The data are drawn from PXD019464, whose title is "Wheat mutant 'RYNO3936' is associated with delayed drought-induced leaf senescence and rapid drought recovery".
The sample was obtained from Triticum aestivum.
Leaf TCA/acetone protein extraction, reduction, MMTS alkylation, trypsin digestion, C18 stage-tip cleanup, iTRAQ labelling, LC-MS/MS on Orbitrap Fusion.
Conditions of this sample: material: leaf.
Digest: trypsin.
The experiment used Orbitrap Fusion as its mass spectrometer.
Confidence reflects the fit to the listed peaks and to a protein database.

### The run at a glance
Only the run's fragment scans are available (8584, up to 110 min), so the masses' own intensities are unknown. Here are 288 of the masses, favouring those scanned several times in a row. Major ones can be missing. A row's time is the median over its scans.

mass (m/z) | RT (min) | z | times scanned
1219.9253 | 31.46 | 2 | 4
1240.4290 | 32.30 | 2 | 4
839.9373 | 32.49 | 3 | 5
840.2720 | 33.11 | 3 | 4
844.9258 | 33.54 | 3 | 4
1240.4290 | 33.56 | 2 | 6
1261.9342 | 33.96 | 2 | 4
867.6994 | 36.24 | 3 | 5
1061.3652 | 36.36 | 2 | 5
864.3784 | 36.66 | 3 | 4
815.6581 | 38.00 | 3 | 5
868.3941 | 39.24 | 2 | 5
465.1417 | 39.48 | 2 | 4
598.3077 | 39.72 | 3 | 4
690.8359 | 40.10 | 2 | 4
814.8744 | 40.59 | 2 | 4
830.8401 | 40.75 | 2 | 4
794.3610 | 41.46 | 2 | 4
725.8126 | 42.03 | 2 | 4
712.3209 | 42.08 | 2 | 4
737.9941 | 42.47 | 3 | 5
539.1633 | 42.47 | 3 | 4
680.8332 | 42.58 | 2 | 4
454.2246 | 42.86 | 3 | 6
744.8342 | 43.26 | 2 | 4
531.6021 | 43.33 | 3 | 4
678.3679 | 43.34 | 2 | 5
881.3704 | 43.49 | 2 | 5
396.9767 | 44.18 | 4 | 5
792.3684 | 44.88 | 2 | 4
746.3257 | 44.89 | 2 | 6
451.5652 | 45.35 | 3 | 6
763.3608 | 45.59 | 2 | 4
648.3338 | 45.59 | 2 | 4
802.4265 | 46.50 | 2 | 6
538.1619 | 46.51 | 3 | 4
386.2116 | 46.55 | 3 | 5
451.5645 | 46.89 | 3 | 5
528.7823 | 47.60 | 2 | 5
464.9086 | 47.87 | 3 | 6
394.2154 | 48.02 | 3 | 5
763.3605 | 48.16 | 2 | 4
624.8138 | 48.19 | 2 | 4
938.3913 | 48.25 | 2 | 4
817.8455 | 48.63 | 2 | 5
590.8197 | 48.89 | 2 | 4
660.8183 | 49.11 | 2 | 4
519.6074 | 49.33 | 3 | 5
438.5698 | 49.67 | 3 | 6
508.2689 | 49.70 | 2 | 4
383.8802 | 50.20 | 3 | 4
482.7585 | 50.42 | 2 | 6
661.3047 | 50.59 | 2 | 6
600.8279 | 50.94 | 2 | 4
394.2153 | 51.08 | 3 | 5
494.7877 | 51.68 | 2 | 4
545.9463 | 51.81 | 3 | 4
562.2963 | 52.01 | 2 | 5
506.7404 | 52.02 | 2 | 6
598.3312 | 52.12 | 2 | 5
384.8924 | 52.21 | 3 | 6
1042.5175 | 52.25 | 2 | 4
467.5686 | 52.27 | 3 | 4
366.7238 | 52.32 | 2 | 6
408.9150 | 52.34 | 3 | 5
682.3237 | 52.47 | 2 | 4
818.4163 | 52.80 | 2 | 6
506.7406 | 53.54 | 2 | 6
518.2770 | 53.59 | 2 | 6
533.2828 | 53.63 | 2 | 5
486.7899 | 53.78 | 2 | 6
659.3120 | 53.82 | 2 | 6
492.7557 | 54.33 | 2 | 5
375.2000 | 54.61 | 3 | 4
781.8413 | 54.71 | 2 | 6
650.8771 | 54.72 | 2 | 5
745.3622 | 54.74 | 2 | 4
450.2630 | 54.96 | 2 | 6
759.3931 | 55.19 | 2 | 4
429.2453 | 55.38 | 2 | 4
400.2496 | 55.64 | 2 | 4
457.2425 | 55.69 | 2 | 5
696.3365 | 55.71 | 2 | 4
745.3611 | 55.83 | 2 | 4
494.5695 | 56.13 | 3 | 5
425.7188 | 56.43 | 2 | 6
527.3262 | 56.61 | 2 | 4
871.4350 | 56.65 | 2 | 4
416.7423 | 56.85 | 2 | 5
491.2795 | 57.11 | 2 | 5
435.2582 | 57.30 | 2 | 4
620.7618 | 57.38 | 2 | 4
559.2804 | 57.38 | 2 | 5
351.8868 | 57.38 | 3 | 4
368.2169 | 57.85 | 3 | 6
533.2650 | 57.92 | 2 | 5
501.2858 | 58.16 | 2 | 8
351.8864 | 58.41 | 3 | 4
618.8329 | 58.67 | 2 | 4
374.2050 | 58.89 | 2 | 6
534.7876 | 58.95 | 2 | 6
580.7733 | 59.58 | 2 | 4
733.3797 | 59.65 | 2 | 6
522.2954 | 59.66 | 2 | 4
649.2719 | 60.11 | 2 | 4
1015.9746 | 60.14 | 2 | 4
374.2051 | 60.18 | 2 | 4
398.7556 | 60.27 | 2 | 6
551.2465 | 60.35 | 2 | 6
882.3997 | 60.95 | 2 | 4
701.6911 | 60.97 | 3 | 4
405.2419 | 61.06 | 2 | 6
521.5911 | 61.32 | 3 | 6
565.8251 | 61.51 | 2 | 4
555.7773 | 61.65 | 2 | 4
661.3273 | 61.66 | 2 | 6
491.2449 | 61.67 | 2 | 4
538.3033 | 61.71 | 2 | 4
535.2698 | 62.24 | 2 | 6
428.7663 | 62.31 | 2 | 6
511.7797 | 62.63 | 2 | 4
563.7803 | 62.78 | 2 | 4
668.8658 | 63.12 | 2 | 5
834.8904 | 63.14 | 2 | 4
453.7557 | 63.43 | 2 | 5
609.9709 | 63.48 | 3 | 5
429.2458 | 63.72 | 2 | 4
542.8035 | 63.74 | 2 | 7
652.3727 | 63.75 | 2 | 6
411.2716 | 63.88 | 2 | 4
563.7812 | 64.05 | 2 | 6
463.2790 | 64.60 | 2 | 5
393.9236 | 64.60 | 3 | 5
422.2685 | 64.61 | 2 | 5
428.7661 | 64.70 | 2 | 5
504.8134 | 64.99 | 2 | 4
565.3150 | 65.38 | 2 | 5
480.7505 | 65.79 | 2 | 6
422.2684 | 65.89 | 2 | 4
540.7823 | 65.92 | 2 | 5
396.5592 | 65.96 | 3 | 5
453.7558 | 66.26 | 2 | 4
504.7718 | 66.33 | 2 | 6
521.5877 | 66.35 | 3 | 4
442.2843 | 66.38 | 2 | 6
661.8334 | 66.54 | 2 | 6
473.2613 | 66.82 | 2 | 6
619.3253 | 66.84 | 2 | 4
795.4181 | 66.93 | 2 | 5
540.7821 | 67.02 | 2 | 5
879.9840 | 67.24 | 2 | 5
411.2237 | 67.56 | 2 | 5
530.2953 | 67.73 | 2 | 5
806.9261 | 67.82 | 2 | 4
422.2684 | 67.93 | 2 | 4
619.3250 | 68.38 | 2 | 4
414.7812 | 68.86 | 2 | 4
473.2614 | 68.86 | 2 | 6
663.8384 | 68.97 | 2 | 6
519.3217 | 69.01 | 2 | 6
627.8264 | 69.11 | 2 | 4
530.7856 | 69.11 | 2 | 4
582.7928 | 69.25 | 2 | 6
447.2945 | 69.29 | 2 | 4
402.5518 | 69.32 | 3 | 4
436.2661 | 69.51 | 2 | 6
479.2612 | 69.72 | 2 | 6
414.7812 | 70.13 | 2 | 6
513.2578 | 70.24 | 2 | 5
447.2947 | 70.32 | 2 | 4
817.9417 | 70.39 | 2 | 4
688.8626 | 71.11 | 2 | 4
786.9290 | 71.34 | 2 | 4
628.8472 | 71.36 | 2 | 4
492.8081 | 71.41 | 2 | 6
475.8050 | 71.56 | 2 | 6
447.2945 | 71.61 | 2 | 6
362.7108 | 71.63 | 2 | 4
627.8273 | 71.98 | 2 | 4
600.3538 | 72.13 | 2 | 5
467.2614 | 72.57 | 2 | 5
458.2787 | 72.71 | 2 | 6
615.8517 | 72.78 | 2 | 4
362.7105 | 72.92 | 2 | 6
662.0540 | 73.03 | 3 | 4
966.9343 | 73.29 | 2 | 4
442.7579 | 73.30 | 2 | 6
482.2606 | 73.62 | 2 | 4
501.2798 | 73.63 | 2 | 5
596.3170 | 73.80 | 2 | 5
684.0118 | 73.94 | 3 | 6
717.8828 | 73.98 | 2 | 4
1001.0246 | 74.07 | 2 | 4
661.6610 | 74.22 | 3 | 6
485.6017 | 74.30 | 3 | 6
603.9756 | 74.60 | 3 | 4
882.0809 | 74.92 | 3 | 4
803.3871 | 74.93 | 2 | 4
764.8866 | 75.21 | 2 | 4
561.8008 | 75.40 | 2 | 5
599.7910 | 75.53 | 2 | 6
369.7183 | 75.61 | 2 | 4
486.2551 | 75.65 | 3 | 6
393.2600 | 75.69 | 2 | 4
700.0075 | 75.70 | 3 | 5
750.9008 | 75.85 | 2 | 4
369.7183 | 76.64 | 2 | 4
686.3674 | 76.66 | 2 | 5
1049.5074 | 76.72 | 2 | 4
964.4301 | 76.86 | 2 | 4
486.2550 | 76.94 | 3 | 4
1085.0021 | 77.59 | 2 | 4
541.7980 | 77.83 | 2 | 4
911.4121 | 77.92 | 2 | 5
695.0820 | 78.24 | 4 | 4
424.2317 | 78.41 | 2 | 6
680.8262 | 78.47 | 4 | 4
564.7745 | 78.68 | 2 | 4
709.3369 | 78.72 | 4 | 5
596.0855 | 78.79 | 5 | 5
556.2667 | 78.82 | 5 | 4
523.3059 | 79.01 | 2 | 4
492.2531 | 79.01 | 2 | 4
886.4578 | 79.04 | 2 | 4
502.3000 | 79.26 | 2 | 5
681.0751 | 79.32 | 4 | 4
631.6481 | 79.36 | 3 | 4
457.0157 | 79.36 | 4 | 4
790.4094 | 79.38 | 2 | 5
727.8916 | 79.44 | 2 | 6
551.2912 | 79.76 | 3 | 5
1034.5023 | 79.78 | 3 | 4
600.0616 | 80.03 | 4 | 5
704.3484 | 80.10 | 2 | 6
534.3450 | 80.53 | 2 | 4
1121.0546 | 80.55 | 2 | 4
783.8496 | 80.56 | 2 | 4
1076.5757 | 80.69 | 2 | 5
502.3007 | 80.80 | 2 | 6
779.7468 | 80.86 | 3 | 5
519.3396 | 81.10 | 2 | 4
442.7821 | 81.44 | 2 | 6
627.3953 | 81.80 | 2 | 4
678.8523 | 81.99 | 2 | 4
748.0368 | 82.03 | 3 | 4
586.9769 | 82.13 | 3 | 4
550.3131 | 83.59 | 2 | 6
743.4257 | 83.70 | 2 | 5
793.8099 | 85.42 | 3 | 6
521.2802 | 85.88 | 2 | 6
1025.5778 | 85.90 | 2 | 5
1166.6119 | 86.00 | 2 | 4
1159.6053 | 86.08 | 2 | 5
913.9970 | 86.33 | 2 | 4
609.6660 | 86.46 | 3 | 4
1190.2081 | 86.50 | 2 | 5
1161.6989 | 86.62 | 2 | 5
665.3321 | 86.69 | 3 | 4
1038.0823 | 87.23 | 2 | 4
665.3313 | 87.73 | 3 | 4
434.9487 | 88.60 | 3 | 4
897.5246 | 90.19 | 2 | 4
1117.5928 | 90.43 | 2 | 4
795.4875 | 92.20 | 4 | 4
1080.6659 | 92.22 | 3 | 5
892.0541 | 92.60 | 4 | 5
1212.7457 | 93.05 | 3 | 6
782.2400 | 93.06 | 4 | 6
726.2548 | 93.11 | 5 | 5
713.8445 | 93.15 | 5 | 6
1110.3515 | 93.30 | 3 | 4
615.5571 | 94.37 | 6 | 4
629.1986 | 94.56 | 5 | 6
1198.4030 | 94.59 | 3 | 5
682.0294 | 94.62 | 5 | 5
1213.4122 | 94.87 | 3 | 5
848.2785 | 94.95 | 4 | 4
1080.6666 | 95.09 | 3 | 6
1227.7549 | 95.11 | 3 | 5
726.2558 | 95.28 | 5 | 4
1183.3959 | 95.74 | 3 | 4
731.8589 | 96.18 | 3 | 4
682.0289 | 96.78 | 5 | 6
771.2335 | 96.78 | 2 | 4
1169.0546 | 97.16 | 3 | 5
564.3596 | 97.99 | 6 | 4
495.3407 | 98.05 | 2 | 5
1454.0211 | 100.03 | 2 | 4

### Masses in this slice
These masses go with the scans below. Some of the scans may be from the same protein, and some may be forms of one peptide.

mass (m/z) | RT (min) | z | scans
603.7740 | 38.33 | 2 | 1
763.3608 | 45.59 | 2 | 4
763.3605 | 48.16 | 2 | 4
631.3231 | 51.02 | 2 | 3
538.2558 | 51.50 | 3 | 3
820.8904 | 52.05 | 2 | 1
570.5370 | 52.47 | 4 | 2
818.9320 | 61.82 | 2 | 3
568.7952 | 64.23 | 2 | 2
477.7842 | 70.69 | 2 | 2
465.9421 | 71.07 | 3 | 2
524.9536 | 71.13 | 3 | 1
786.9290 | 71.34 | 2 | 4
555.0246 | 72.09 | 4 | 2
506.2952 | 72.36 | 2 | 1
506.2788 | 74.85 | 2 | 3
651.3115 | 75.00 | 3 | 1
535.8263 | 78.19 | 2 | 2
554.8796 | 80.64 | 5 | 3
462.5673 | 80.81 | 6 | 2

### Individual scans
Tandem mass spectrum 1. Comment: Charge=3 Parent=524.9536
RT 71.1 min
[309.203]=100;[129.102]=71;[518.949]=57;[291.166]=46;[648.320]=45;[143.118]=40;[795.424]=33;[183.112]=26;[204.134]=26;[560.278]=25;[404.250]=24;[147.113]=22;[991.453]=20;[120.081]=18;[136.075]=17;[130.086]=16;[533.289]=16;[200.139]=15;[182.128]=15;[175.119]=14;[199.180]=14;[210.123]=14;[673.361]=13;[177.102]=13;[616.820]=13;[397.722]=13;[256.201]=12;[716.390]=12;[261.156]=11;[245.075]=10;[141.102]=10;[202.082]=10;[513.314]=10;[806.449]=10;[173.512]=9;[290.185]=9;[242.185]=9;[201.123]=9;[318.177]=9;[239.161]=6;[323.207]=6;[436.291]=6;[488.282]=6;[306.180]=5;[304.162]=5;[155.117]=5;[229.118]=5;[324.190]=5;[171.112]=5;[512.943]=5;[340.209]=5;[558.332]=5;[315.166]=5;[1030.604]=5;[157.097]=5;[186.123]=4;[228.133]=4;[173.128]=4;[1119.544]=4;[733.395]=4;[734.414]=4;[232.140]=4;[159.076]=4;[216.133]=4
Annotation: [(129.102, "y1-H2O+"), (130.086, "y1-NH3+"), (147.113, "y1+"), (173.128, "int IS-CO"), (183.112, "int IS-H2O"), (186.123, "y2-H2O+"), (200.139, "a2+"), (201.123, "int IS"), (204.134, "y2+"), (210.123, "b2-H2O+"), (228.133, "b2+"), (229.118, "int DI"), (242.185, "int LK"), (245.075, "int DE"), (291.166, "y3+"), (323.207, "b3-H2O+"), (324.190, "b3-NH3+"), (340.209, "b6-H2O++"), (397.722, "b7-H2O++"), (404.250, "y4+"), (436.291, "b4-H2O+"), (518.949, "p-H2O+++"), (533.289, "y5+"), (560.278, "y10++"), (616.820, "y11++"), (648.320, "y6+"), (673.361, "y12++"), (795.424, "b7-NH3+"), (991.453, "y9+"), (1119.544, "y10+")]
Candidate peptides:
1) QVILKDDIDEISGK	confident

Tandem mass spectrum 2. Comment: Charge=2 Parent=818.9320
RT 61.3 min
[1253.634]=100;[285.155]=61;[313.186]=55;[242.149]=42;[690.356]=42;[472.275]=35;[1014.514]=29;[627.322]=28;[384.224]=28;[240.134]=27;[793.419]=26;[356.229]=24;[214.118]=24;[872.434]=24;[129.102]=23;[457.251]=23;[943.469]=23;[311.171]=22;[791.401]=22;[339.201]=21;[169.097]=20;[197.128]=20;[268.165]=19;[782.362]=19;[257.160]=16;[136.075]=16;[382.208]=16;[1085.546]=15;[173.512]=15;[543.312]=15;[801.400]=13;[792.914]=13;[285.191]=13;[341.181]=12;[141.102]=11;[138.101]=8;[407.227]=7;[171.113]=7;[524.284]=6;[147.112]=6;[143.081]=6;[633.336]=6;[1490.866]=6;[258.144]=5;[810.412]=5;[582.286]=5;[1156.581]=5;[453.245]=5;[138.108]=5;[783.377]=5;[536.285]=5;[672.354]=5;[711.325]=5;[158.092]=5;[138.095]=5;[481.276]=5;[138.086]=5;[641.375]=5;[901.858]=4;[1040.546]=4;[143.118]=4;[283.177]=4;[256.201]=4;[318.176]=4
Annotation: [(129.102, "y1-H2O+"), (143.081, "b2+"), (147.112, "y1+"), (214.118, "b3+"), (356.229, "a5+"), (384.224, "b5+"), (481.276, "b6+"), (627.322, "y13++"), (810.412, "p-NH3++"), (1156.581, "y12+"), (1253.634, "y13+")]
Candidate peptides:
1) AAAGIPGDLDGDAVAVPK	leaning

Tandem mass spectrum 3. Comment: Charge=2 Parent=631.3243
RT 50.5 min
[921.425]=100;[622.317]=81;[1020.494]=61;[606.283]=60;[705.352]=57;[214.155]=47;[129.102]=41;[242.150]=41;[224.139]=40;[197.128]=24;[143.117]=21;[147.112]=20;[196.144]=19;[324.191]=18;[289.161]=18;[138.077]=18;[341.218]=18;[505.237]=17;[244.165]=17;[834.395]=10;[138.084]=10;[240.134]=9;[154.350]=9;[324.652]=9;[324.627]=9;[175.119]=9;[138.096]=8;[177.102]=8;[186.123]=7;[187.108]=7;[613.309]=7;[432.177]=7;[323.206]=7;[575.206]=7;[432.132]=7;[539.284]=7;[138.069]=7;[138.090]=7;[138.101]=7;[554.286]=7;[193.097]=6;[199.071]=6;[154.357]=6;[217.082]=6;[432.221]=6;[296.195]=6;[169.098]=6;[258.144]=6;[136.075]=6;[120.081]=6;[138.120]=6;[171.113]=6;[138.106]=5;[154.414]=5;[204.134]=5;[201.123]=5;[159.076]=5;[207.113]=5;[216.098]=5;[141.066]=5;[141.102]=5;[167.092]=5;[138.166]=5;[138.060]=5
Annotation: [(169.098, "int VS-H2O"), (175.119, "y1+"), (187.108, "int VS"), (199.071, "int SE-H2O"), (201.123, "int VT"), (214.155, "a2+"), (217.082, "int SE"), (224.139, "b2-H2O+"), (242.150, "b2+"), (289.161, "y2+"), (323.206, "b3-H2O+"), (324.191, "b3-NH3+"), (341.218, "b3+"), (505.237, "y4+"), (539.284, "b5-H2O+"), (606.283, "y5+"), (622.317, "p-H2O++"), (705.352, "y6+"), (834.395, "y7+"), (921.425, "y8+"), (1020.494, "y9+")]
Candidate peptides:
1) QLVSEVTSENR	confident

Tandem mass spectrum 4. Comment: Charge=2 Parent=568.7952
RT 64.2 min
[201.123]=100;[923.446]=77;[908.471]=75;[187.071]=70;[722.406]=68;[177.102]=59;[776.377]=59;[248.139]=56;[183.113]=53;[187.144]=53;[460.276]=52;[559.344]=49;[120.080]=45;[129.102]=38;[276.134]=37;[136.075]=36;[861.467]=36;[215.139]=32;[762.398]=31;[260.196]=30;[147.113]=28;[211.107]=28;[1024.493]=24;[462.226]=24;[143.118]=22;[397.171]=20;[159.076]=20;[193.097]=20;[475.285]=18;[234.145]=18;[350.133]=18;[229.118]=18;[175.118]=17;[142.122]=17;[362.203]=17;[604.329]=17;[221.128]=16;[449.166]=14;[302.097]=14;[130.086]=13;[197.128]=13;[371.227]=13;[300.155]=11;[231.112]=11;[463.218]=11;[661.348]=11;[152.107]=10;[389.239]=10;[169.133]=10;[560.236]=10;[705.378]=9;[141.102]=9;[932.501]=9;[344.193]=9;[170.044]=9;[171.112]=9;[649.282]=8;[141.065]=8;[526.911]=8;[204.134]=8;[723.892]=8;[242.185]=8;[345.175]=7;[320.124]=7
Annotation: [(129.102, "y1-H2O+"), (130.086, "y1-NH3+"), (136.075, "imm. Y"), (147.113, "y1+"), (201.123, "a2+"), (211.107, "b2-H2O+"), (229.118, "b2+"), (242.185, "y2-H2O+"), (260.196, "y2+"), (300.155, "int VAE"), (350.133, "int GEY"), (371.227, "y3-H2O+"), (389.239, "y3+"), (397.171, "b4-H2O+"), (460.276, "y4+"), (463.218, "int EYVA"), (559.344, "y5+"), (560.236, "b5-H2O+"), (705.378, "y6-NH3+"), (722.406, "y6+"), (908.471, "y8+")]
Candidate peptides:
1) EVGEYVAEIK	confident

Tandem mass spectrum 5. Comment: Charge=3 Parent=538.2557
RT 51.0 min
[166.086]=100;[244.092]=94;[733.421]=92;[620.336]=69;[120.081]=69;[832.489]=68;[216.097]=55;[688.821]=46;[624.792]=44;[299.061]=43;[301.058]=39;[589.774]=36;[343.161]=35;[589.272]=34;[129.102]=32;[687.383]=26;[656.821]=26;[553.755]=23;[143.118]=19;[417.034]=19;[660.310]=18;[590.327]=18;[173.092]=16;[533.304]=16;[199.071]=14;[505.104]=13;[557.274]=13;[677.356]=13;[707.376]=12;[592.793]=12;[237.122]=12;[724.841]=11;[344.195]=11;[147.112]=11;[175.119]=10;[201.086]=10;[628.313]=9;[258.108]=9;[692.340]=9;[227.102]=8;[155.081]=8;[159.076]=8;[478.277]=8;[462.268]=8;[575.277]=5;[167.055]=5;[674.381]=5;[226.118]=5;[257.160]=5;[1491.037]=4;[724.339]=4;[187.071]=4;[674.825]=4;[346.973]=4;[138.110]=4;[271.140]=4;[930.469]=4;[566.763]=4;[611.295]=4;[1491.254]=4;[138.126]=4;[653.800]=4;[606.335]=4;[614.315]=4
Annotation: [(120.081, "imm. F"), (166.086, "y1+"), (237.122, "y2+"), (271.140, "int GAAA"), (553.755, "b10++"), (589.272, "b11++"), (589.774, "b11++ isotope"), (624.792, "b12++"), (628.313, "b5-NH3+"), (660.310, "b13++"), (688.821, "b14++"), (724.339, "b15++")]
Candidate peptides:
1) HKEHLGEM(ox)GAAAAGAF	fairly confident

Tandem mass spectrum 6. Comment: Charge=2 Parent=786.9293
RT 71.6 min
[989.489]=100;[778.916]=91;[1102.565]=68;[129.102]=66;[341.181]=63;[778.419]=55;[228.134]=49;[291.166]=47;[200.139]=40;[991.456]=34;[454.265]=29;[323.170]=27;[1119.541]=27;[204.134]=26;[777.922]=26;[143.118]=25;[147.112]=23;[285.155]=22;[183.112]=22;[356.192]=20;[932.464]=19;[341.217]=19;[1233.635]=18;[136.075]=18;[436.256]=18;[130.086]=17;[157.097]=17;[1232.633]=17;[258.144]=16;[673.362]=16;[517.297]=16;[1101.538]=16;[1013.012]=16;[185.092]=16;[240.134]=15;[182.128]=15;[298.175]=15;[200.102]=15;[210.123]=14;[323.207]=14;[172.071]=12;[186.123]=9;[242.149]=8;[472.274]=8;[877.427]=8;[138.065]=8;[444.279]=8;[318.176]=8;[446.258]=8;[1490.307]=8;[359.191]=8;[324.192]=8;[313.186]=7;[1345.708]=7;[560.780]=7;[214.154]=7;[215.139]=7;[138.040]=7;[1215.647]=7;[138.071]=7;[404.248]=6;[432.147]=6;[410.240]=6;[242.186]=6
The same neutral mass as scan 1, in a different charge state and at about the same time. Shared peaks include that scan's b2+, y1+, y2+, y3+, y4+, y9+, y10+ and y12++.
Annotation: [(129.102, "y1-H2O+"), (130.086, "y1-NH3+"), (147.112, "y1+"), (186.123, "y2-H2O+"), (200.139, "a2+"), (204.134, "y2+"), (210.123, "b2-H2O+"), (228.134, "b2+"), (291.166, "y3+"), (323.207, "b3-H2O+"), (324.192, "b3-NH3+"), (341.217, "b3+"), (404.248, "y4+"), (454.265, "b8-H2O++"), (673.362, "y12++"), (777.922, "p-H2O++"), (778.419, "p-NH3++"), (778.916, "p-NH3++ isotope"), (991.456, "y9+"), (1101.538, "y10-H2O+"), (1119.541, "y10+"), (1232.633, "y11+"), (1233.635, "y11+ isotope"), (1345.708, "y12+")]
Candidate peptides:
1) QVILKDDIDEISGK	confident
Further peaks fit a co-eluting peptide: GVTTIIGGGDSVAAVEK (2+), giving b2+ 157.097, b3+ 258.144, b4+ 359.191, y4+ 446.258, b5+ 472.274, y5+ 517.297, y10+ 932.464, y11+ 989.489, y12+ 1102.565, y13+ 1215.647

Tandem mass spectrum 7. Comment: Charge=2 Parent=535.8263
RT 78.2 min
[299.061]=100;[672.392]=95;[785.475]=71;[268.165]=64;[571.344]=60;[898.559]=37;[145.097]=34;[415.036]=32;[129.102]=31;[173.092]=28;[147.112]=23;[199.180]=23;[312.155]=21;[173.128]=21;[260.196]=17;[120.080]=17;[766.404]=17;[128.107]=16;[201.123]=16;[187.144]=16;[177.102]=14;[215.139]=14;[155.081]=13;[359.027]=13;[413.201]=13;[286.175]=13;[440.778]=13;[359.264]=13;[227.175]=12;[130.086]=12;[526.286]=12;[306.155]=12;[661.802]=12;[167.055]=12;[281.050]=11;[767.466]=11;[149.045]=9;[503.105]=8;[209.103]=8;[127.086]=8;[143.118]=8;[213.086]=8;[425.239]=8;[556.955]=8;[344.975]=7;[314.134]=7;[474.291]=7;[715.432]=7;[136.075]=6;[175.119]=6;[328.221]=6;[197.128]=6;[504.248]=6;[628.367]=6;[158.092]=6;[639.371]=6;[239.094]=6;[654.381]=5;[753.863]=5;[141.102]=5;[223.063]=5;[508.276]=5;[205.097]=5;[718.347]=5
Annotation: [(129.102, "y1-H2O+"), (130.086, "y1-NH3+"), (145.097, "a2+"), (147.112, "y1+"), (155.081, "b2-H2O+"), (173.092, "b2+"), (187.144, "int TL-CO"), (197.128, "int TL-H2O"), (199.180, "int LL-CO"), (213.086, "int PD"), (215.139, "int TL"), (227.175, "int LL"), (260.196, "y2+"), (268.165, "b3-H2O+"), (286.175, "b3+"), (312.155, "int PDV"), (314.134, "int TPD"), (328.221, "int TLL"), (359.264, "y3+"), (413.201, "int TPDV"), (425.239, "int PDVL"), (440.778, "y8-H2O++"), (474.291, "y4+"), (571.344, "y5+"), (654.381, "y6-H2O+"), (672.392, "y6+"), (767.466, "y7-H2O+"), (785.475, "y7+"), (898.559, "y8+")]
Candidate peptides:
1) ATLLTPDVLK	confident

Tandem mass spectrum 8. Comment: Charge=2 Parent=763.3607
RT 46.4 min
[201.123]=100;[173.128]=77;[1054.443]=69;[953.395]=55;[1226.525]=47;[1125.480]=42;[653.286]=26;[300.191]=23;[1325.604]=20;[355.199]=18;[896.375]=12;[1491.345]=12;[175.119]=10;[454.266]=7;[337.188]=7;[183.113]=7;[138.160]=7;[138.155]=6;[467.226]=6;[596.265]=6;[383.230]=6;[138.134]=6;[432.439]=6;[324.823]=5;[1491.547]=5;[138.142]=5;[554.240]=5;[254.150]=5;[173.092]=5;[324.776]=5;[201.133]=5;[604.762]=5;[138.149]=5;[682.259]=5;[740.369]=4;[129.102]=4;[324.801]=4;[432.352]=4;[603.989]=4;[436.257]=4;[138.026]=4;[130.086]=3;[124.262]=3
Annotation: [(173.092, "int TA"), (173.128, "a2+"), (175.119, "y1+"), (183.113, "b2-H2O+"), (201.123, "b2+"), (300.191, "b3+"), (383.230, "b4-H2O+"), (454.266, "b5-H2O+"), (467.226, "y3+"), (554.240, "y10-H2O++"), (596.265, "y4+"), (604.762, "y11-H2O++"), (653.286, "y5+"), (896.375, "y7+"), (953.395, "y8+"), (1054.443, "y9+"), (1125.480, "y10+"), (1226.525, "y11+"), (1325.604, "y12+")]
Candidate peptides:
1) TVVTATGNEGEYER	confident

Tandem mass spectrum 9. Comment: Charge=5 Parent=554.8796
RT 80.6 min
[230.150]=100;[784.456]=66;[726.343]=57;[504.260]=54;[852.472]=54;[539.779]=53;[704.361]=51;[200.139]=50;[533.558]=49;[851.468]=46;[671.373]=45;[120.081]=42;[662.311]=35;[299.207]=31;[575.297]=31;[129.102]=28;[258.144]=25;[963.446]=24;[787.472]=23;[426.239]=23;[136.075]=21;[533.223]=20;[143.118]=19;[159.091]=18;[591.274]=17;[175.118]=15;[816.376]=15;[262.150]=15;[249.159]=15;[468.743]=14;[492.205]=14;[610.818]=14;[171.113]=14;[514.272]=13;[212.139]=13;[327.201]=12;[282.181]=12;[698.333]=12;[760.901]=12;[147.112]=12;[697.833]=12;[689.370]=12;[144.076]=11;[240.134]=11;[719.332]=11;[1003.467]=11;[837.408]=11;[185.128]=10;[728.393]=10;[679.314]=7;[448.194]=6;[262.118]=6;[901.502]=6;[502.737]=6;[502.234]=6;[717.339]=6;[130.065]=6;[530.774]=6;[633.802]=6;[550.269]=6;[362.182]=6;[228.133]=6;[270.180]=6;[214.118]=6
Annotation: [(120.081, "imm. F"), (129.102, "y1-H2O+"), (147.112, "y1+"), (214.118, "int AAA"), (228.133, "int AVG"), (258.144, "y2-H2O+"), (262.118, "int GGF"), (468.743, "b8++"), (504.260, "b9++"), (530.774, "b10-H2O++"), (539.779, "b10++"), (550.269, "y4+"), (575.297, "b11++"), (610.818, "b12++"), (633.802, "y10++"), (662.311, "y11++"), (679.314, "y5+"), (697.833, "y12++"), (698.333, "y12++ isotope"), (717.339, "y13-H2O++"), (726.343, "y13++"), (816.376, "y6+"), (963.446, "y7+")]
Candidate peptides:
1) HKIEEEVAAAAAVGAGGFVFHEHHEK	confident

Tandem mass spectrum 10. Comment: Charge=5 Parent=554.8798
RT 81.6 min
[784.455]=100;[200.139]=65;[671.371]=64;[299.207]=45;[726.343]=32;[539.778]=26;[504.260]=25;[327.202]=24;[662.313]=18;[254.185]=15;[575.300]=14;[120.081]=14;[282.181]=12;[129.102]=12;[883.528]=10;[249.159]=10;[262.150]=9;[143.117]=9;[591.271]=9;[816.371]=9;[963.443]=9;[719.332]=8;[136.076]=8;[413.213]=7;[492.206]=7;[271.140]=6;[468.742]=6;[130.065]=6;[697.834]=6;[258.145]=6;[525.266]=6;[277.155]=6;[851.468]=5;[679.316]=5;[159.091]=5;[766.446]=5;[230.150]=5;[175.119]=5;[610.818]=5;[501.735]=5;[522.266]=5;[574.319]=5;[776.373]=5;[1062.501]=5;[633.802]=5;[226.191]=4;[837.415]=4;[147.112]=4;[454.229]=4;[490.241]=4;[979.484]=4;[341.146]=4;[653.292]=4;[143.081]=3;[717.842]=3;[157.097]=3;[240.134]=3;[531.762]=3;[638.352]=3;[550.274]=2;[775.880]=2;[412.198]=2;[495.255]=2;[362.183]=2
The same precursor as scan 9. Shared peaks include scan 9's y4+, y5+, y6+, y7+, y10++, y11++, y12++ and y13++.
Annotation: [(120.081, "imm. F"), (129.102, "y1-H2O+"), (147.112, "y1+"), (258.145, "y2-H2O+"), (413.213, "y3+"), (468.742, "b8++"), (495.255, "b9-H2O++"), (504.260, "b9++"), (531.762, "y8++"), (539.778, "b10++"), (550.274, "y4+"), (575.300, "b11++"), (610.818, "b12++"), (633.802, "y10++"), (662.313, "y11++"), (679.316, "y5+"), (697.834, "y12++"), (726.343, "y13++"), (775.880, "y14++"), (816.371, "y6+"), (963.443, "y7+"), (1062.501, "y8+")]
Candidate peptides:
1) HKIEEEVAAAAAVGAGGFVFHEHHEK	confident

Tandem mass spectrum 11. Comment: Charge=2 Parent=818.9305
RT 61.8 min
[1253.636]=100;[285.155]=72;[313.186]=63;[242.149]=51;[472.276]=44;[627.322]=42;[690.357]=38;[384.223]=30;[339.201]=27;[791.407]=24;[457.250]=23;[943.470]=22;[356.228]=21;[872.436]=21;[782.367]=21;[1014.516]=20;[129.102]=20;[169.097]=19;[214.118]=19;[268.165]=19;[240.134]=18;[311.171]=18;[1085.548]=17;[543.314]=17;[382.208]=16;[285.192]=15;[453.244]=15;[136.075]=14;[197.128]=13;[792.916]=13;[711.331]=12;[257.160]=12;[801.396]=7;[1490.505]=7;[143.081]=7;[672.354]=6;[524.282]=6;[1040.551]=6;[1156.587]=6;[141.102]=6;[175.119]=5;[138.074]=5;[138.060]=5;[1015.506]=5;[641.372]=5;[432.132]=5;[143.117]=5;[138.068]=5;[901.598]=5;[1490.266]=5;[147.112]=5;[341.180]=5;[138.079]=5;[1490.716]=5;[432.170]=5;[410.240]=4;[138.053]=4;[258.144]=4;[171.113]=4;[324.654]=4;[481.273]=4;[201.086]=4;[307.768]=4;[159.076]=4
Annotation: [(129.102, "y1-H2O+"), (143.081, "b2+"), (147.112, "y1+"), (214.118, "b3+"), (242.149, "int AGI"), (268.165, "int GIP"), (313.186, "int AAGI"), (339.201, "int AGIP"), (356.228, "a5+"), (384.223, "b5+"), (481.273, "b6+"), (627.322, "y13++"), (1156.587, "y12+"), (1253.636, "y13+")]
Candidate peptides:
1) AAAGIPGDLDGDAVAVPK	tentative

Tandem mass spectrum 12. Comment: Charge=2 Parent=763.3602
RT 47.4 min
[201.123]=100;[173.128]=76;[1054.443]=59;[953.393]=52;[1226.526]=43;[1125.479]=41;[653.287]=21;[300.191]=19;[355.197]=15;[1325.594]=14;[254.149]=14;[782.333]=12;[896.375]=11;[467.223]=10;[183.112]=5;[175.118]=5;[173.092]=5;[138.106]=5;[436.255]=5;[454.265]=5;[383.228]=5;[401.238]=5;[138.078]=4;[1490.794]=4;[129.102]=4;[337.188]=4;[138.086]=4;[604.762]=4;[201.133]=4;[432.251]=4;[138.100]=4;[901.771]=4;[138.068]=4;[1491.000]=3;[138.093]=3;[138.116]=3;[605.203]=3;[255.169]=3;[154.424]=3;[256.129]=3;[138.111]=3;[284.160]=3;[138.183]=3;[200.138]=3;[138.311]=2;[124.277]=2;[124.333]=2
Same precursor as scan 8. The peaks in common include scan 8's y3+, y5+, y7+, y8+, y9+, y10+, y11+ and y12+.
Annotation: [(173.092, "int TA"), (173.128, "a2+"), (175.118, "y1+"), (183.112, "b2-H2O+"), (201.123, "b2+"), (300.191, "b3+"), (383.228, "b4-H2O+"), (401.238, "b4+"), (454.265, "b5-H2O+"), (467.223, "y3+"), (604.762, "y11-H2O++"), (653.287, "y5+"), (782.333, "y6+"), (896.375, "y7+"), (953.393, "y8+"), (1054.443, "y9+"), (1125.479, "y10+"), (1226.526, "y11+"), (1325.594, "y12+")]
Candidate peptides:
1) TVVTATGNEGEYER	confident

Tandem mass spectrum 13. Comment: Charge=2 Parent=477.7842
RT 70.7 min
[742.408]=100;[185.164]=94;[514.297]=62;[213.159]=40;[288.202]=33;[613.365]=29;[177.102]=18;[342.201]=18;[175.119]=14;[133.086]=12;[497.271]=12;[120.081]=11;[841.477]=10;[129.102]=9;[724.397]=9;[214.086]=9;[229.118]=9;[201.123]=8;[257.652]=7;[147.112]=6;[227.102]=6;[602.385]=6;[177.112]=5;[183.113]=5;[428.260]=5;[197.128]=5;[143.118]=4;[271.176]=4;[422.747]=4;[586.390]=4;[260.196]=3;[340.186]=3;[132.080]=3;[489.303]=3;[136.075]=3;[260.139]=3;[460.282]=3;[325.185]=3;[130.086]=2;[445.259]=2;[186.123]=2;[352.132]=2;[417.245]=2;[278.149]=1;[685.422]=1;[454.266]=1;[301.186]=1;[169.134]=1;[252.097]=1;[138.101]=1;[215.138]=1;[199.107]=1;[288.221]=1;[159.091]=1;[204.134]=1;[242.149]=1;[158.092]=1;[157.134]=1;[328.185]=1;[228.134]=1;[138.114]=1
Annotation: [(158.092, "y1-NH3+"), (169.134, "int VP-CO"), (175.119, "y1+"), (185.164, "a2+"), (197.128, "int VP"), (199.107, "int PE-CO"), (201.123, "int VE-CO"), (213.159, "b2+"), (227.102, "int PE"), (229.118, "int VE"), (257.652, "y4++"), (271.176, "y2-NH3+"), (288.202, "y2+"), (328.185, "int VEV"), (340.186, "int PEI"), (342.201, "b3+"), (417.245, "y3+"), (497.271, "y4-NH3+"), (514.297, "y4+"), (613.365, "y5+"), (724.397, "y6-H2O+"), (742.408, "y6+"), (841.477, "y7+")]
Candidate peptides:
1) LVEVPEIR	confident

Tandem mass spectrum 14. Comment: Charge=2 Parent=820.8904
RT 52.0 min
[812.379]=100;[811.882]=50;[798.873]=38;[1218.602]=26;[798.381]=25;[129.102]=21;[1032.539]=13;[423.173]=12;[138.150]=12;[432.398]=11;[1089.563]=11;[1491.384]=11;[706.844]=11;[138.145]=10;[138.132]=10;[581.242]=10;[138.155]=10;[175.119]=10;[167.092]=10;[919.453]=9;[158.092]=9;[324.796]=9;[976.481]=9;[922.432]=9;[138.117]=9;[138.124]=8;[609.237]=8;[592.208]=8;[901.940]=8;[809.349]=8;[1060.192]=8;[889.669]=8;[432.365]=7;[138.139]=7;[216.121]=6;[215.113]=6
Annotation: no assignments
Candidate peptides: no reliable match

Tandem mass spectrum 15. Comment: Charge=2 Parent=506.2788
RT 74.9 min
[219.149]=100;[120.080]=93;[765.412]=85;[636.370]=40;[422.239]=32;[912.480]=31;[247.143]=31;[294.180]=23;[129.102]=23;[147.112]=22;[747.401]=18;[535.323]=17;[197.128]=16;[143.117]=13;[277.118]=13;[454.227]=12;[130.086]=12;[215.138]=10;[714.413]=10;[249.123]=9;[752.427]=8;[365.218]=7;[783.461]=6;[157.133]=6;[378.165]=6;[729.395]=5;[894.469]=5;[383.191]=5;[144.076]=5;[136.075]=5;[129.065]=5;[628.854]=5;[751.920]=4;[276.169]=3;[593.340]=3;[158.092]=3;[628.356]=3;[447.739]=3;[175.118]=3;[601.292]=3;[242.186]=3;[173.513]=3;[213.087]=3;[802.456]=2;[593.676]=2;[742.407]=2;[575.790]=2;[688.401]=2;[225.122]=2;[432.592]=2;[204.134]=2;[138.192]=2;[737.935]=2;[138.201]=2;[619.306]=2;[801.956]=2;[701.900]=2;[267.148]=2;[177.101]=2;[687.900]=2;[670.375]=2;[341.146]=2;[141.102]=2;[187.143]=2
Annotation: [(120.080, "imm. F"), (129.065, "int GA"), (129.102, "y1-H2O+"), (130.086, "y1-NH3+"), (147.112, "y1+"), (187.143, "int TI-CO"), (197.128, "int TI-H2O"), (215.138, "int TI"), (219.149, "a2+"), (247.143, "b2+"), (249.123, "int FE-CO"), (276.169, "y2-H2O+"), (277.118, "int FE"), (294.180, "y2+"), (365.218, "y3+"), (378.165, "int FET"), (422.239, "y4+"), (447.739, "y8-H2O++"), (535.323, "y5+"), (636.370, "y6+"), (747.401, "y7-H2O+"), (765.412, "y7+"), (894.469, "y8-H2O+"), (912.480, "y8+")]
Candidate peptides:
1) VFETIGAFK	confident

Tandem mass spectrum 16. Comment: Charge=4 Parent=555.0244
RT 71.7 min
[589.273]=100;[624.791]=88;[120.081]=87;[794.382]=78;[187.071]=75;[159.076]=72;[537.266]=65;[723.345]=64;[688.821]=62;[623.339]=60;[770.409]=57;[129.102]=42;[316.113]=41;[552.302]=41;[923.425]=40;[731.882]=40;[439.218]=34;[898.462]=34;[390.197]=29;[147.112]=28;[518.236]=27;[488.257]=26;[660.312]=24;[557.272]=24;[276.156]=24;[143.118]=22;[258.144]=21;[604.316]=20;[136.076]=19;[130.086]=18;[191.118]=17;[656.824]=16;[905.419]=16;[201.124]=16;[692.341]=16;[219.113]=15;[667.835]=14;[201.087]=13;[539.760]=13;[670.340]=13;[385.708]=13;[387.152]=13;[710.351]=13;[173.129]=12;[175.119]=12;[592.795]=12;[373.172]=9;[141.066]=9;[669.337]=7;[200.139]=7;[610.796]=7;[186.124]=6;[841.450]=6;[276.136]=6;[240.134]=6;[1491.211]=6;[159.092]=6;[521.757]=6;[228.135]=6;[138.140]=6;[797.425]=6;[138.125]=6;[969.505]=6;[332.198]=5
Against scan 5, the neutral mass is about 604.32 Da heavier. The peaks in common include that scan's b11++, b12++, b13++ and b14++. Moved by the same mass: scan 5's y1+ to 770.409 (y6+ here), y2+ to 841.450 (y7+ here).
Annotation: [(120.081, "imm. F"), (129.102, "y1-H2O+"), (130.086, "y1-NH3+"), (136.076, "imm. Y"), (147.112, "y1+"), (159.076, "int GE-CO"), (187.071, "int GE"), (191.118, "int AF-CO"), (219.113, "int AF"), (258.144, "y2-H2O+"), (276.136, "int GAF"), (276.156, "y2+"), (332.198, "int FAL"), (385.708, "y6++"), (439.218, "y3+"), (518.236, "b9++"), (552.302, "y4+"), (589.273, "b11++"), (623.339, "y5+"), (624.791, "b12++"), (660.312, "b13++"), (688.821, "b14++"), (770.409, "y6+"), (841.450, "y7+"), (898.462, "y8+"), (969.505, "y9+")]
Candidate peptides:
1) HKEHLGEM(ox)GAAAAGAFALYEK	fairly confident

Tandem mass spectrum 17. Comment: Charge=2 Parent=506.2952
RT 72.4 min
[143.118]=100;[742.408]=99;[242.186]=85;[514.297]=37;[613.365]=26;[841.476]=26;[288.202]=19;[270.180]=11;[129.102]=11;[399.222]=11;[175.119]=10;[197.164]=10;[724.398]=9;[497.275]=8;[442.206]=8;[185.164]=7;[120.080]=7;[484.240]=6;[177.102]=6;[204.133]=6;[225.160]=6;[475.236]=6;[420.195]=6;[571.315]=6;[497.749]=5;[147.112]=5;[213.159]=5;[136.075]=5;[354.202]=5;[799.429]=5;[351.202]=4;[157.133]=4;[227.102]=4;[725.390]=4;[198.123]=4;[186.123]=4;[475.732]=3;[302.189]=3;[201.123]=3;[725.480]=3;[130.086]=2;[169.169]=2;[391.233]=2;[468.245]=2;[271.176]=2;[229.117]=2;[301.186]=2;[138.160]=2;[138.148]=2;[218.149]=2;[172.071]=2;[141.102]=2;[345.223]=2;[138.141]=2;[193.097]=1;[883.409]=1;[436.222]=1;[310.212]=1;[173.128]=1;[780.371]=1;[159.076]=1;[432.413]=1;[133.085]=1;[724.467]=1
Relative to scan 13, the neutral mass is about 57.02 Da heavier. Recurring here: scan 13's y1+, y2+, y4+, y5+, y6+ and y7+. Moved by the same mass: scan 13's b2+ to 270.180, b3+ to 399.222.
Annotation: [(143.118, "a1+"), (175.119, "y1+"), (201.123, "int VE-CO"), (227.102, "int PE"), (229.117, "int VE"), (242.186, "a2+"), (270.180, "b2+"), (271.176, "y2-NH3+"), (288.202, "y2+"), (399.222, "b3+"), (497.275, "y4-NH3+"), (514.297, "y4+"), (613.365, "y5+"), (742.408, "y6+"), (841.476, "y7+")]
Candidate peptides:
1) (cam)-LVEVPEIR	fairly confident

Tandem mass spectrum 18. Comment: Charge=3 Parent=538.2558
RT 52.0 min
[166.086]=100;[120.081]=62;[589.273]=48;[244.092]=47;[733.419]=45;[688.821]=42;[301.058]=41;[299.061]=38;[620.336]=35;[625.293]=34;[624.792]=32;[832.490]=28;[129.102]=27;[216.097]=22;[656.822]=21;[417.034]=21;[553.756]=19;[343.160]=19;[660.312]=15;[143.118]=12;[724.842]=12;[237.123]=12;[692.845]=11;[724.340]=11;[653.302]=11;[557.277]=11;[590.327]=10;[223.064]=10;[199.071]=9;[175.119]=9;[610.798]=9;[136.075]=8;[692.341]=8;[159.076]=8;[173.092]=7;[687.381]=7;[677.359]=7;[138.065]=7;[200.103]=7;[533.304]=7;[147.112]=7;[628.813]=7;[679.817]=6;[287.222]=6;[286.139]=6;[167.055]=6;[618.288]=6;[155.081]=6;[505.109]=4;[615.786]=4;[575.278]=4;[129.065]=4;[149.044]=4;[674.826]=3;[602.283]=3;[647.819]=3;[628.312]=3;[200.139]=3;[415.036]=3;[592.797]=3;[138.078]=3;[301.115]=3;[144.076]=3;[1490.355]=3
The same precursor as scan 5. Shared peaks include scan 5's b10++, b11++, b12++, b13++, b14++, b15++, y1+ and y2+.
Annotation: [(120.081, "imm. F"), (166.086, "y1+"), (200.103, "int GAA"), (237.123, "y2+"), (553.756, "b10++"), (589.273, "b11++"), (615.786, "b12-H2O++"), (624.792, "b12++"), (625.293, "b12++ isotope"), (660.312, "b13++"), (679.817, "b14-H2O++"), (688.821, "b14++"), (724.340, "b15++"), (724.842, "b15++ isotope")]
Candidate peptides:
1) HKEHLGEM(ox)GAAAAGAF	fairly confident

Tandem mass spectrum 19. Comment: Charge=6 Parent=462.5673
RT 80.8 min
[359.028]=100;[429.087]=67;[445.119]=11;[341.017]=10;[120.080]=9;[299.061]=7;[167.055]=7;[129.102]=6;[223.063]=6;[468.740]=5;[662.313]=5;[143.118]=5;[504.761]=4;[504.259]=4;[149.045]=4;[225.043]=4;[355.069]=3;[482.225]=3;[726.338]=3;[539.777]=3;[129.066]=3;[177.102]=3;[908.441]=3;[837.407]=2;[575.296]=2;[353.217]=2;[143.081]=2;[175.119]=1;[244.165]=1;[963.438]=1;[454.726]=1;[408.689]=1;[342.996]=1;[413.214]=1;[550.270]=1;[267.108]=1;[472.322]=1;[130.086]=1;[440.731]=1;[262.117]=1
The same neutral mass as scan 9, in a different charge state and at about the same time. The peaks in common include that scan's b8++, b9++, b10++, b11++, y4+, y7+, y11++ and y13++.
Annotation: [(120.080, "imm. F"), (129.102, "y1-H2O+"), (130.086, "y1-NH3+"), (408.689, "y6++"), (413.214, "y3+"), (468.740, "b8++"), (482.225, "y7++"), (504.259, "b9++"), (504.761, "b9++ isotope"), (539.777, "b10++"), (550.270, "y4+"), (575.296, "b11++"), (662.313, "y11++"), (726.338, "y13++"), (963.438, "y7+")]
Candidate peptides:
1) HKIEEEVAAAAAVGAGGFVFHEHHEK	fairly confident

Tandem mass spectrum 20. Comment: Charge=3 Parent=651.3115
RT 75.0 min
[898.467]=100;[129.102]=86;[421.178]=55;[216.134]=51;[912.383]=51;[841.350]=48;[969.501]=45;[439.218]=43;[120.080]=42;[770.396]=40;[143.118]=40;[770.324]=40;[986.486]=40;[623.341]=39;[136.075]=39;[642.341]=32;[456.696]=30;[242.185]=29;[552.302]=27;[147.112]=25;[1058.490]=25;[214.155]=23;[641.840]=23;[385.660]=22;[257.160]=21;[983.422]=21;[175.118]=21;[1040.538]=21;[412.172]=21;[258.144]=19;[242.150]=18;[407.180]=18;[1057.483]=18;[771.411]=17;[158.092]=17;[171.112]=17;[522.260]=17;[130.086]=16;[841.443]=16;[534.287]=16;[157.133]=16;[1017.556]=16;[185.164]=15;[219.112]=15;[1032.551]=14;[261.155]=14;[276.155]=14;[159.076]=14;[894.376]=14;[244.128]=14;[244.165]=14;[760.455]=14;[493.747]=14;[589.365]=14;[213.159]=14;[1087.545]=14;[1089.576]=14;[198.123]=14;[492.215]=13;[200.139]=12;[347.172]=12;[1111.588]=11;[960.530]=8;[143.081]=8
Relative to scan 16, this peptide measures about 265.16 Da lighter. Shared peaks include that scan's y1+, y2+, y3+, y4+, y5+, y7+, y8+ and y9+. Shifted by that mass, divided by the ion's charge: that scan's b9++ to 385.660 (b7++ here), b11++ to 456.696 (b9++ here), b12++ to 492.215 (b10++ here).
Annotation: [(120.080, "imm. F"), (129.102, "y1-H2O+"), (130.086, "y1-NH3+"), (136.075, "imm. Y"), (143.081, "int AA"), (143.118, "int LG-CO"), (147.112, "y1+"), (171.112, "int LG"), (219.112, "b4++"), (258.144, "y2-H2O+"), (276.155, "y2+"), (347.172, "int AGAF"), (385.660, "b7++"), (412.172, "b8-H2O++"), (421.178, "b8++"), (439.218, "y3+"), (456.696, "b9++"), (492.215, "b10++"), (534.287, "y4-H2O+"), (552.302, "y4+"), (623.341, "y5+"), (841.350, "b8+"), (841.443, "y7+"), (894.376, "b9-H2O+"), (898.467, "y8+"), (912.383, "b9+"), (969.501, "y9+"), (983.422, "b10+"), (1040.538, "y10+")]
Candidate peptides:
1) EHLGEM(ox)GAAAAGAFALYEK	confident

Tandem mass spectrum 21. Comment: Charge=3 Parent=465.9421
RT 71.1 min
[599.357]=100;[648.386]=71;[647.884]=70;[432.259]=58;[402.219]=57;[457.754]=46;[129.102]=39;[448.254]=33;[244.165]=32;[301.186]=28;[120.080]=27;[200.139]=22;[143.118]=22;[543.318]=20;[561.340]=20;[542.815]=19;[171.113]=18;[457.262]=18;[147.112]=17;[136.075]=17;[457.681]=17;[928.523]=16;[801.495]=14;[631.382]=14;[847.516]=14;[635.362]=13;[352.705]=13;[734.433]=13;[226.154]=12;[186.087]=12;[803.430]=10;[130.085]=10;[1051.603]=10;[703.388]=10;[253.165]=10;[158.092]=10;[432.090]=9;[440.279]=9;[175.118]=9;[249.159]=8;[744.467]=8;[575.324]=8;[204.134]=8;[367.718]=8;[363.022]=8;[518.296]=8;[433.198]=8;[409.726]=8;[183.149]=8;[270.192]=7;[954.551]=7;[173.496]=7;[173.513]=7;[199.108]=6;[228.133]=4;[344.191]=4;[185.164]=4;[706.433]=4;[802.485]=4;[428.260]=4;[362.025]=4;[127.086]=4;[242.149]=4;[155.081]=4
Annotation: [(120.080, "imm. F"), (129.102, "y1-H2O+"), (130.085, "y1-NH3+"), (147.112, "y1+"), (171.113, "a2+"), (199.108, "b2+"), (226.154, "y2-H2O+"), (244.165, "y2+"), (301.186, "y3+"), (409.726, "b9-NH3++"), (432.259, "y13+++"), (448.254, "y4+"), (542.815, "y11++"), (543.318, "y11++ isotope"), (561.340, "y5+"), (599.357, "y12++"), (647.884, "y13++"), (648.386, "y13++ isotope"), (928.523, "y10+")]
Candidate peptides:
1) TPLRPGGGVIFGPK	confident

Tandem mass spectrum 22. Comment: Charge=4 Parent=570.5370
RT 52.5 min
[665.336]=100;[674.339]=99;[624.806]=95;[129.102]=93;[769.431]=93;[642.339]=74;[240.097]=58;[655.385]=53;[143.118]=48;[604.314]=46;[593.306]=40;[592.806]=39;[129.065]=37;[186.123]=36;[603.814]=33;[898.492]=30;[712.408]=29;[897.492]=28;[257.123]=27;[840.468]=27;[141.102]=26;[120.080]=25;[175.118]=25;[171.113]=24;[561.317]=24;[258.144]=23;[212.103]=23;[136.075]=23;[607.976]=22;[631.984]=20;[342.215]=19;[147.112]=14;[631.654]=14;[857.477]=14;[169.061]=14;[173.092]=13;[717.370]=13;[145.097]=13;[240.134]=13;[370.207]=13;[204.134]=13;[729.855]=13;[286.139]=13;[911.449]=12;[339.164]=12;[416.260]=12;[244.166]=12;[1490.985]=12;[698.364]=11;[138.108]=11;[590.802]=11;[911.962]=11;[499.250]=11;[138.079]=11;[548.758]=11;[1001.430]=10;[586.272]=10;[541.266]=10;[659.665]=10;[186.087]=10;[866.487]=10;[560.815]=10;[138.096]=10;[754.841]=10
Annotation: [(129.102, "y1-H2O+"), (147.112, "y1+"), (169.061, "b2-H2O+"), (244.166, "y4++"), (258.144, "a3+"), (286.139, "b3+"), (499.250, "y20++++"), (603.814, "y13++"), (604.314, "y13++ isotope"), (607.976, "y18+++"), (631.654, "y19+++"), (631.984, "y19+++ isotope"), (665.336, "y20+++"), (698.364, "y21+++"), (717.370, "y22+++"), (866.487, "y9+"), (911.449, "y18++")]
Candidate peptides:
1) (ac)-SGVTADEDKKPAGDGGGAHINLK	fairly confident

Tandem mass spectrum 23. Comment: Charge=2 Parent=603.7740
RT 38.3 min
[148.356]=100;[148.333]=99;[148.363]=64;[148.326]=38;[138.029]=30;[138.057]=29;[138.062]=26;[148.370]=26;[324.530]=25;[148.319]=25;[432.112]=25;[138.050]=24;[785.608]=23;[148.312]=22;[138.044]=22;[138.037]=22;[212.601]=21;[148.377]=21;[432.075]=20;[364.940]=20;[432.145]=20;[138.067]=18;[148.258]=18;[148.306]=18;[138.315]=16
Annotation: no assignments
Candidate peptides: not identified

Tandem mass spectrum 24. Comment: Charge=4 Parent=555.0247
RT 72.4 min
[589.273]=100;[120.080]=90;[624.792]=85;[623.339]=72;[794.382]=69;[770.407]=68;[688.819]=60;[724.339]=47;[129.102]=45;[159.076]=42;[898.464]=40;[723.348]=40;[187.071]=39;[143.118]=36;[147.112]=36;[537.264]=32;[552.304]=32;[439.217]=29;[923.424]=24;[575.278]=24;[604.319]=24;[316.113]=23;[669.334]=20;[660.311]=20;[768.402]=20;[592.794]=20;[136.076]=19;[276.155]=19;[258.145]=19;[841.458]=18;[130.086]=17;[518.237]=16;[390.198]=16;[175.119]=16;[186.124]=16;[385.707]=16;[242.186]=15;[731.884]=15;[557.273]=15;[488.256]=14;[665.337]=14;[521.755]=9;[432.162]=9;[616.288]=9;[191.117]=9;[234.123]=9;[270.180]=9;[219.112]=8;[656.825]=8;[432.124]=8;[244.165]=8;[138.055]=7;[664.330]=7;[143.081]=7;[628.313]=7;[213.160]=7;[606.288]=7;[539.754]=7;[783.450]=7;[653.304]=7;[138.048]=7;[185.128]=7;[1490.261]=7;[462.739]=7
The same precursor as scan 16. The peaks in common include that scan's y1+, y2+, y3+, y4+, y5+, y6+, y6++ and y8+.
Annotation: [(120.080, "imm. F"), (129.102, "y1-H2O+"), (130.086, "y1-NH3+"), (136.076, "imm. Y"), (143.081, "int AA"), (147.112, "y1+"), (159.076, "int GE-CO"), (185.128, "int AL"), (187.071, "int GE"), (191.117, "int AF-CO"), (219.112, "int AF"), (258.145, "y2-H2O+"), (276.155, "y2+"), (385.707, "y6++"), (439.217, "y3+"), (518.237, "b9++"), (552.304, "y4+"), (589.273, "b11++"), (623.339, "y5+"), (624.792, "b12++"), (628.313, "b5-NH3+"), (660.311, "b13++"), (688.819, "b14++"), (724.339, "b15++"), (770.407, "y6+"), (898.464, "y8+")]
Candidate peptides:
1) HKEHLGEM(ox)GAAAAGAFALYEK	fairly confident

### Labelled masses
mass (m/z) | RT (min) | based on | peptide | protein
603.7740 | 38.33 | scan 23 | not assigned | -
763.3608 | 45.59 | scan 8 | TVVTATGNEGEYER | Uncharacterized protein (A0A3B6IR50)
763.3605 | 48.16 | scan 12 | TVVTATGNEGEYER | Uncharacterized protein (A0A3B6IR50)
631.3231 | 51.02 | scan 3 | QLVSEVTSENR | K Homology domain-containing protein (A0A9R1LIS4)
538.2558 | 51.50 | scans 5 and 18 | HKEHLGEM(ox)GAAAAGAF | Uncharacterized protein (A0A3B6IR50)
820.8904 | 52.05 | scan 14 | not assigned | -
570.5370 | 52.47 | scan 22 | (ac)-SGVTADEDKKPAGDGGGAHINLK | Small ubiquitin-related modifier (A0A9R1FPK4)
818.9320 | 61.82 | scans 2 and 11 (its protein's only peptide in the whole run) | AAAGIPGDLDGDAVAVPK (uncertain) | Major facilitator superfamily (MFS) profile domain-containing protein (A0A3B6FJX6), if the peptide is right (rests on one peptide)
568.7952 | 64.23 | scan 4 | EVGEYVAEIK | RPL9
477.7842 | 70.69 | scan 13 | LVEVPEIR | RPL9
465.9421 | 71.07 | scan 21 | TPLRPGGGVIFGPK | Large ribosomal subunit protein uL4c (A0A9R1G8F8)
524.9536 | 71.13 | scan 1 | QVILKDDIDEISGK | RPL9
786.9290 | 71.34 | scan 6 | QVILKDDIDEISGK | RPL9
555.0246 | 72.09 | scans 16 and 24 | HKEHLGEM(ox)GAAAAGAFALYEK | Uncharacterized protein (A0A3B6IR50)
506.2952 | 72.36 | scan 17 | (cam)-LVEVPEIR | RPL9
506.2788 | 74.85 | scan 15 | VFETIGAFK | RPL9
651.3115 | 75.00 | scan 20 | EHLGEM(ox)GAAAAGAFALYEK | Uncharacterized protein (A0A3B6IR50)
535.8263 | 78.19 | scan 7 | ATLLTPDVLK | RPL9
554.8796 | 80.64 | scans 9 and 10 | HKIEEEVAAAAAVGAGGFVFHEHHEK | Uncharacterized protein (A0A3B6IR50)
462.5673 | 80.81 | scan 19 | HKIEEEVAAAAAVGAGGFVFHEHHEK | Uncharacterized protein (A0A3B6IR50)

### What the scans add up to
- Scans 1, 4, 6, 7, 13, 15 and 17: 5 peptides of Large ribosomal subunit protein bL9c (RPL9, Q8L803). These scans cover residues 44-57, 79-88, 114-122 and 158-175 of its 191 residues.
- Scans 5, 8, 9, 10, 12, 16, 18, 19, 20 and 24: 5 peptides of Uncharacterized protein (LOC123091437, A0A3B6IR50). These scans cover residues 37-50, 60-80 and 93-118 of its 138 residues.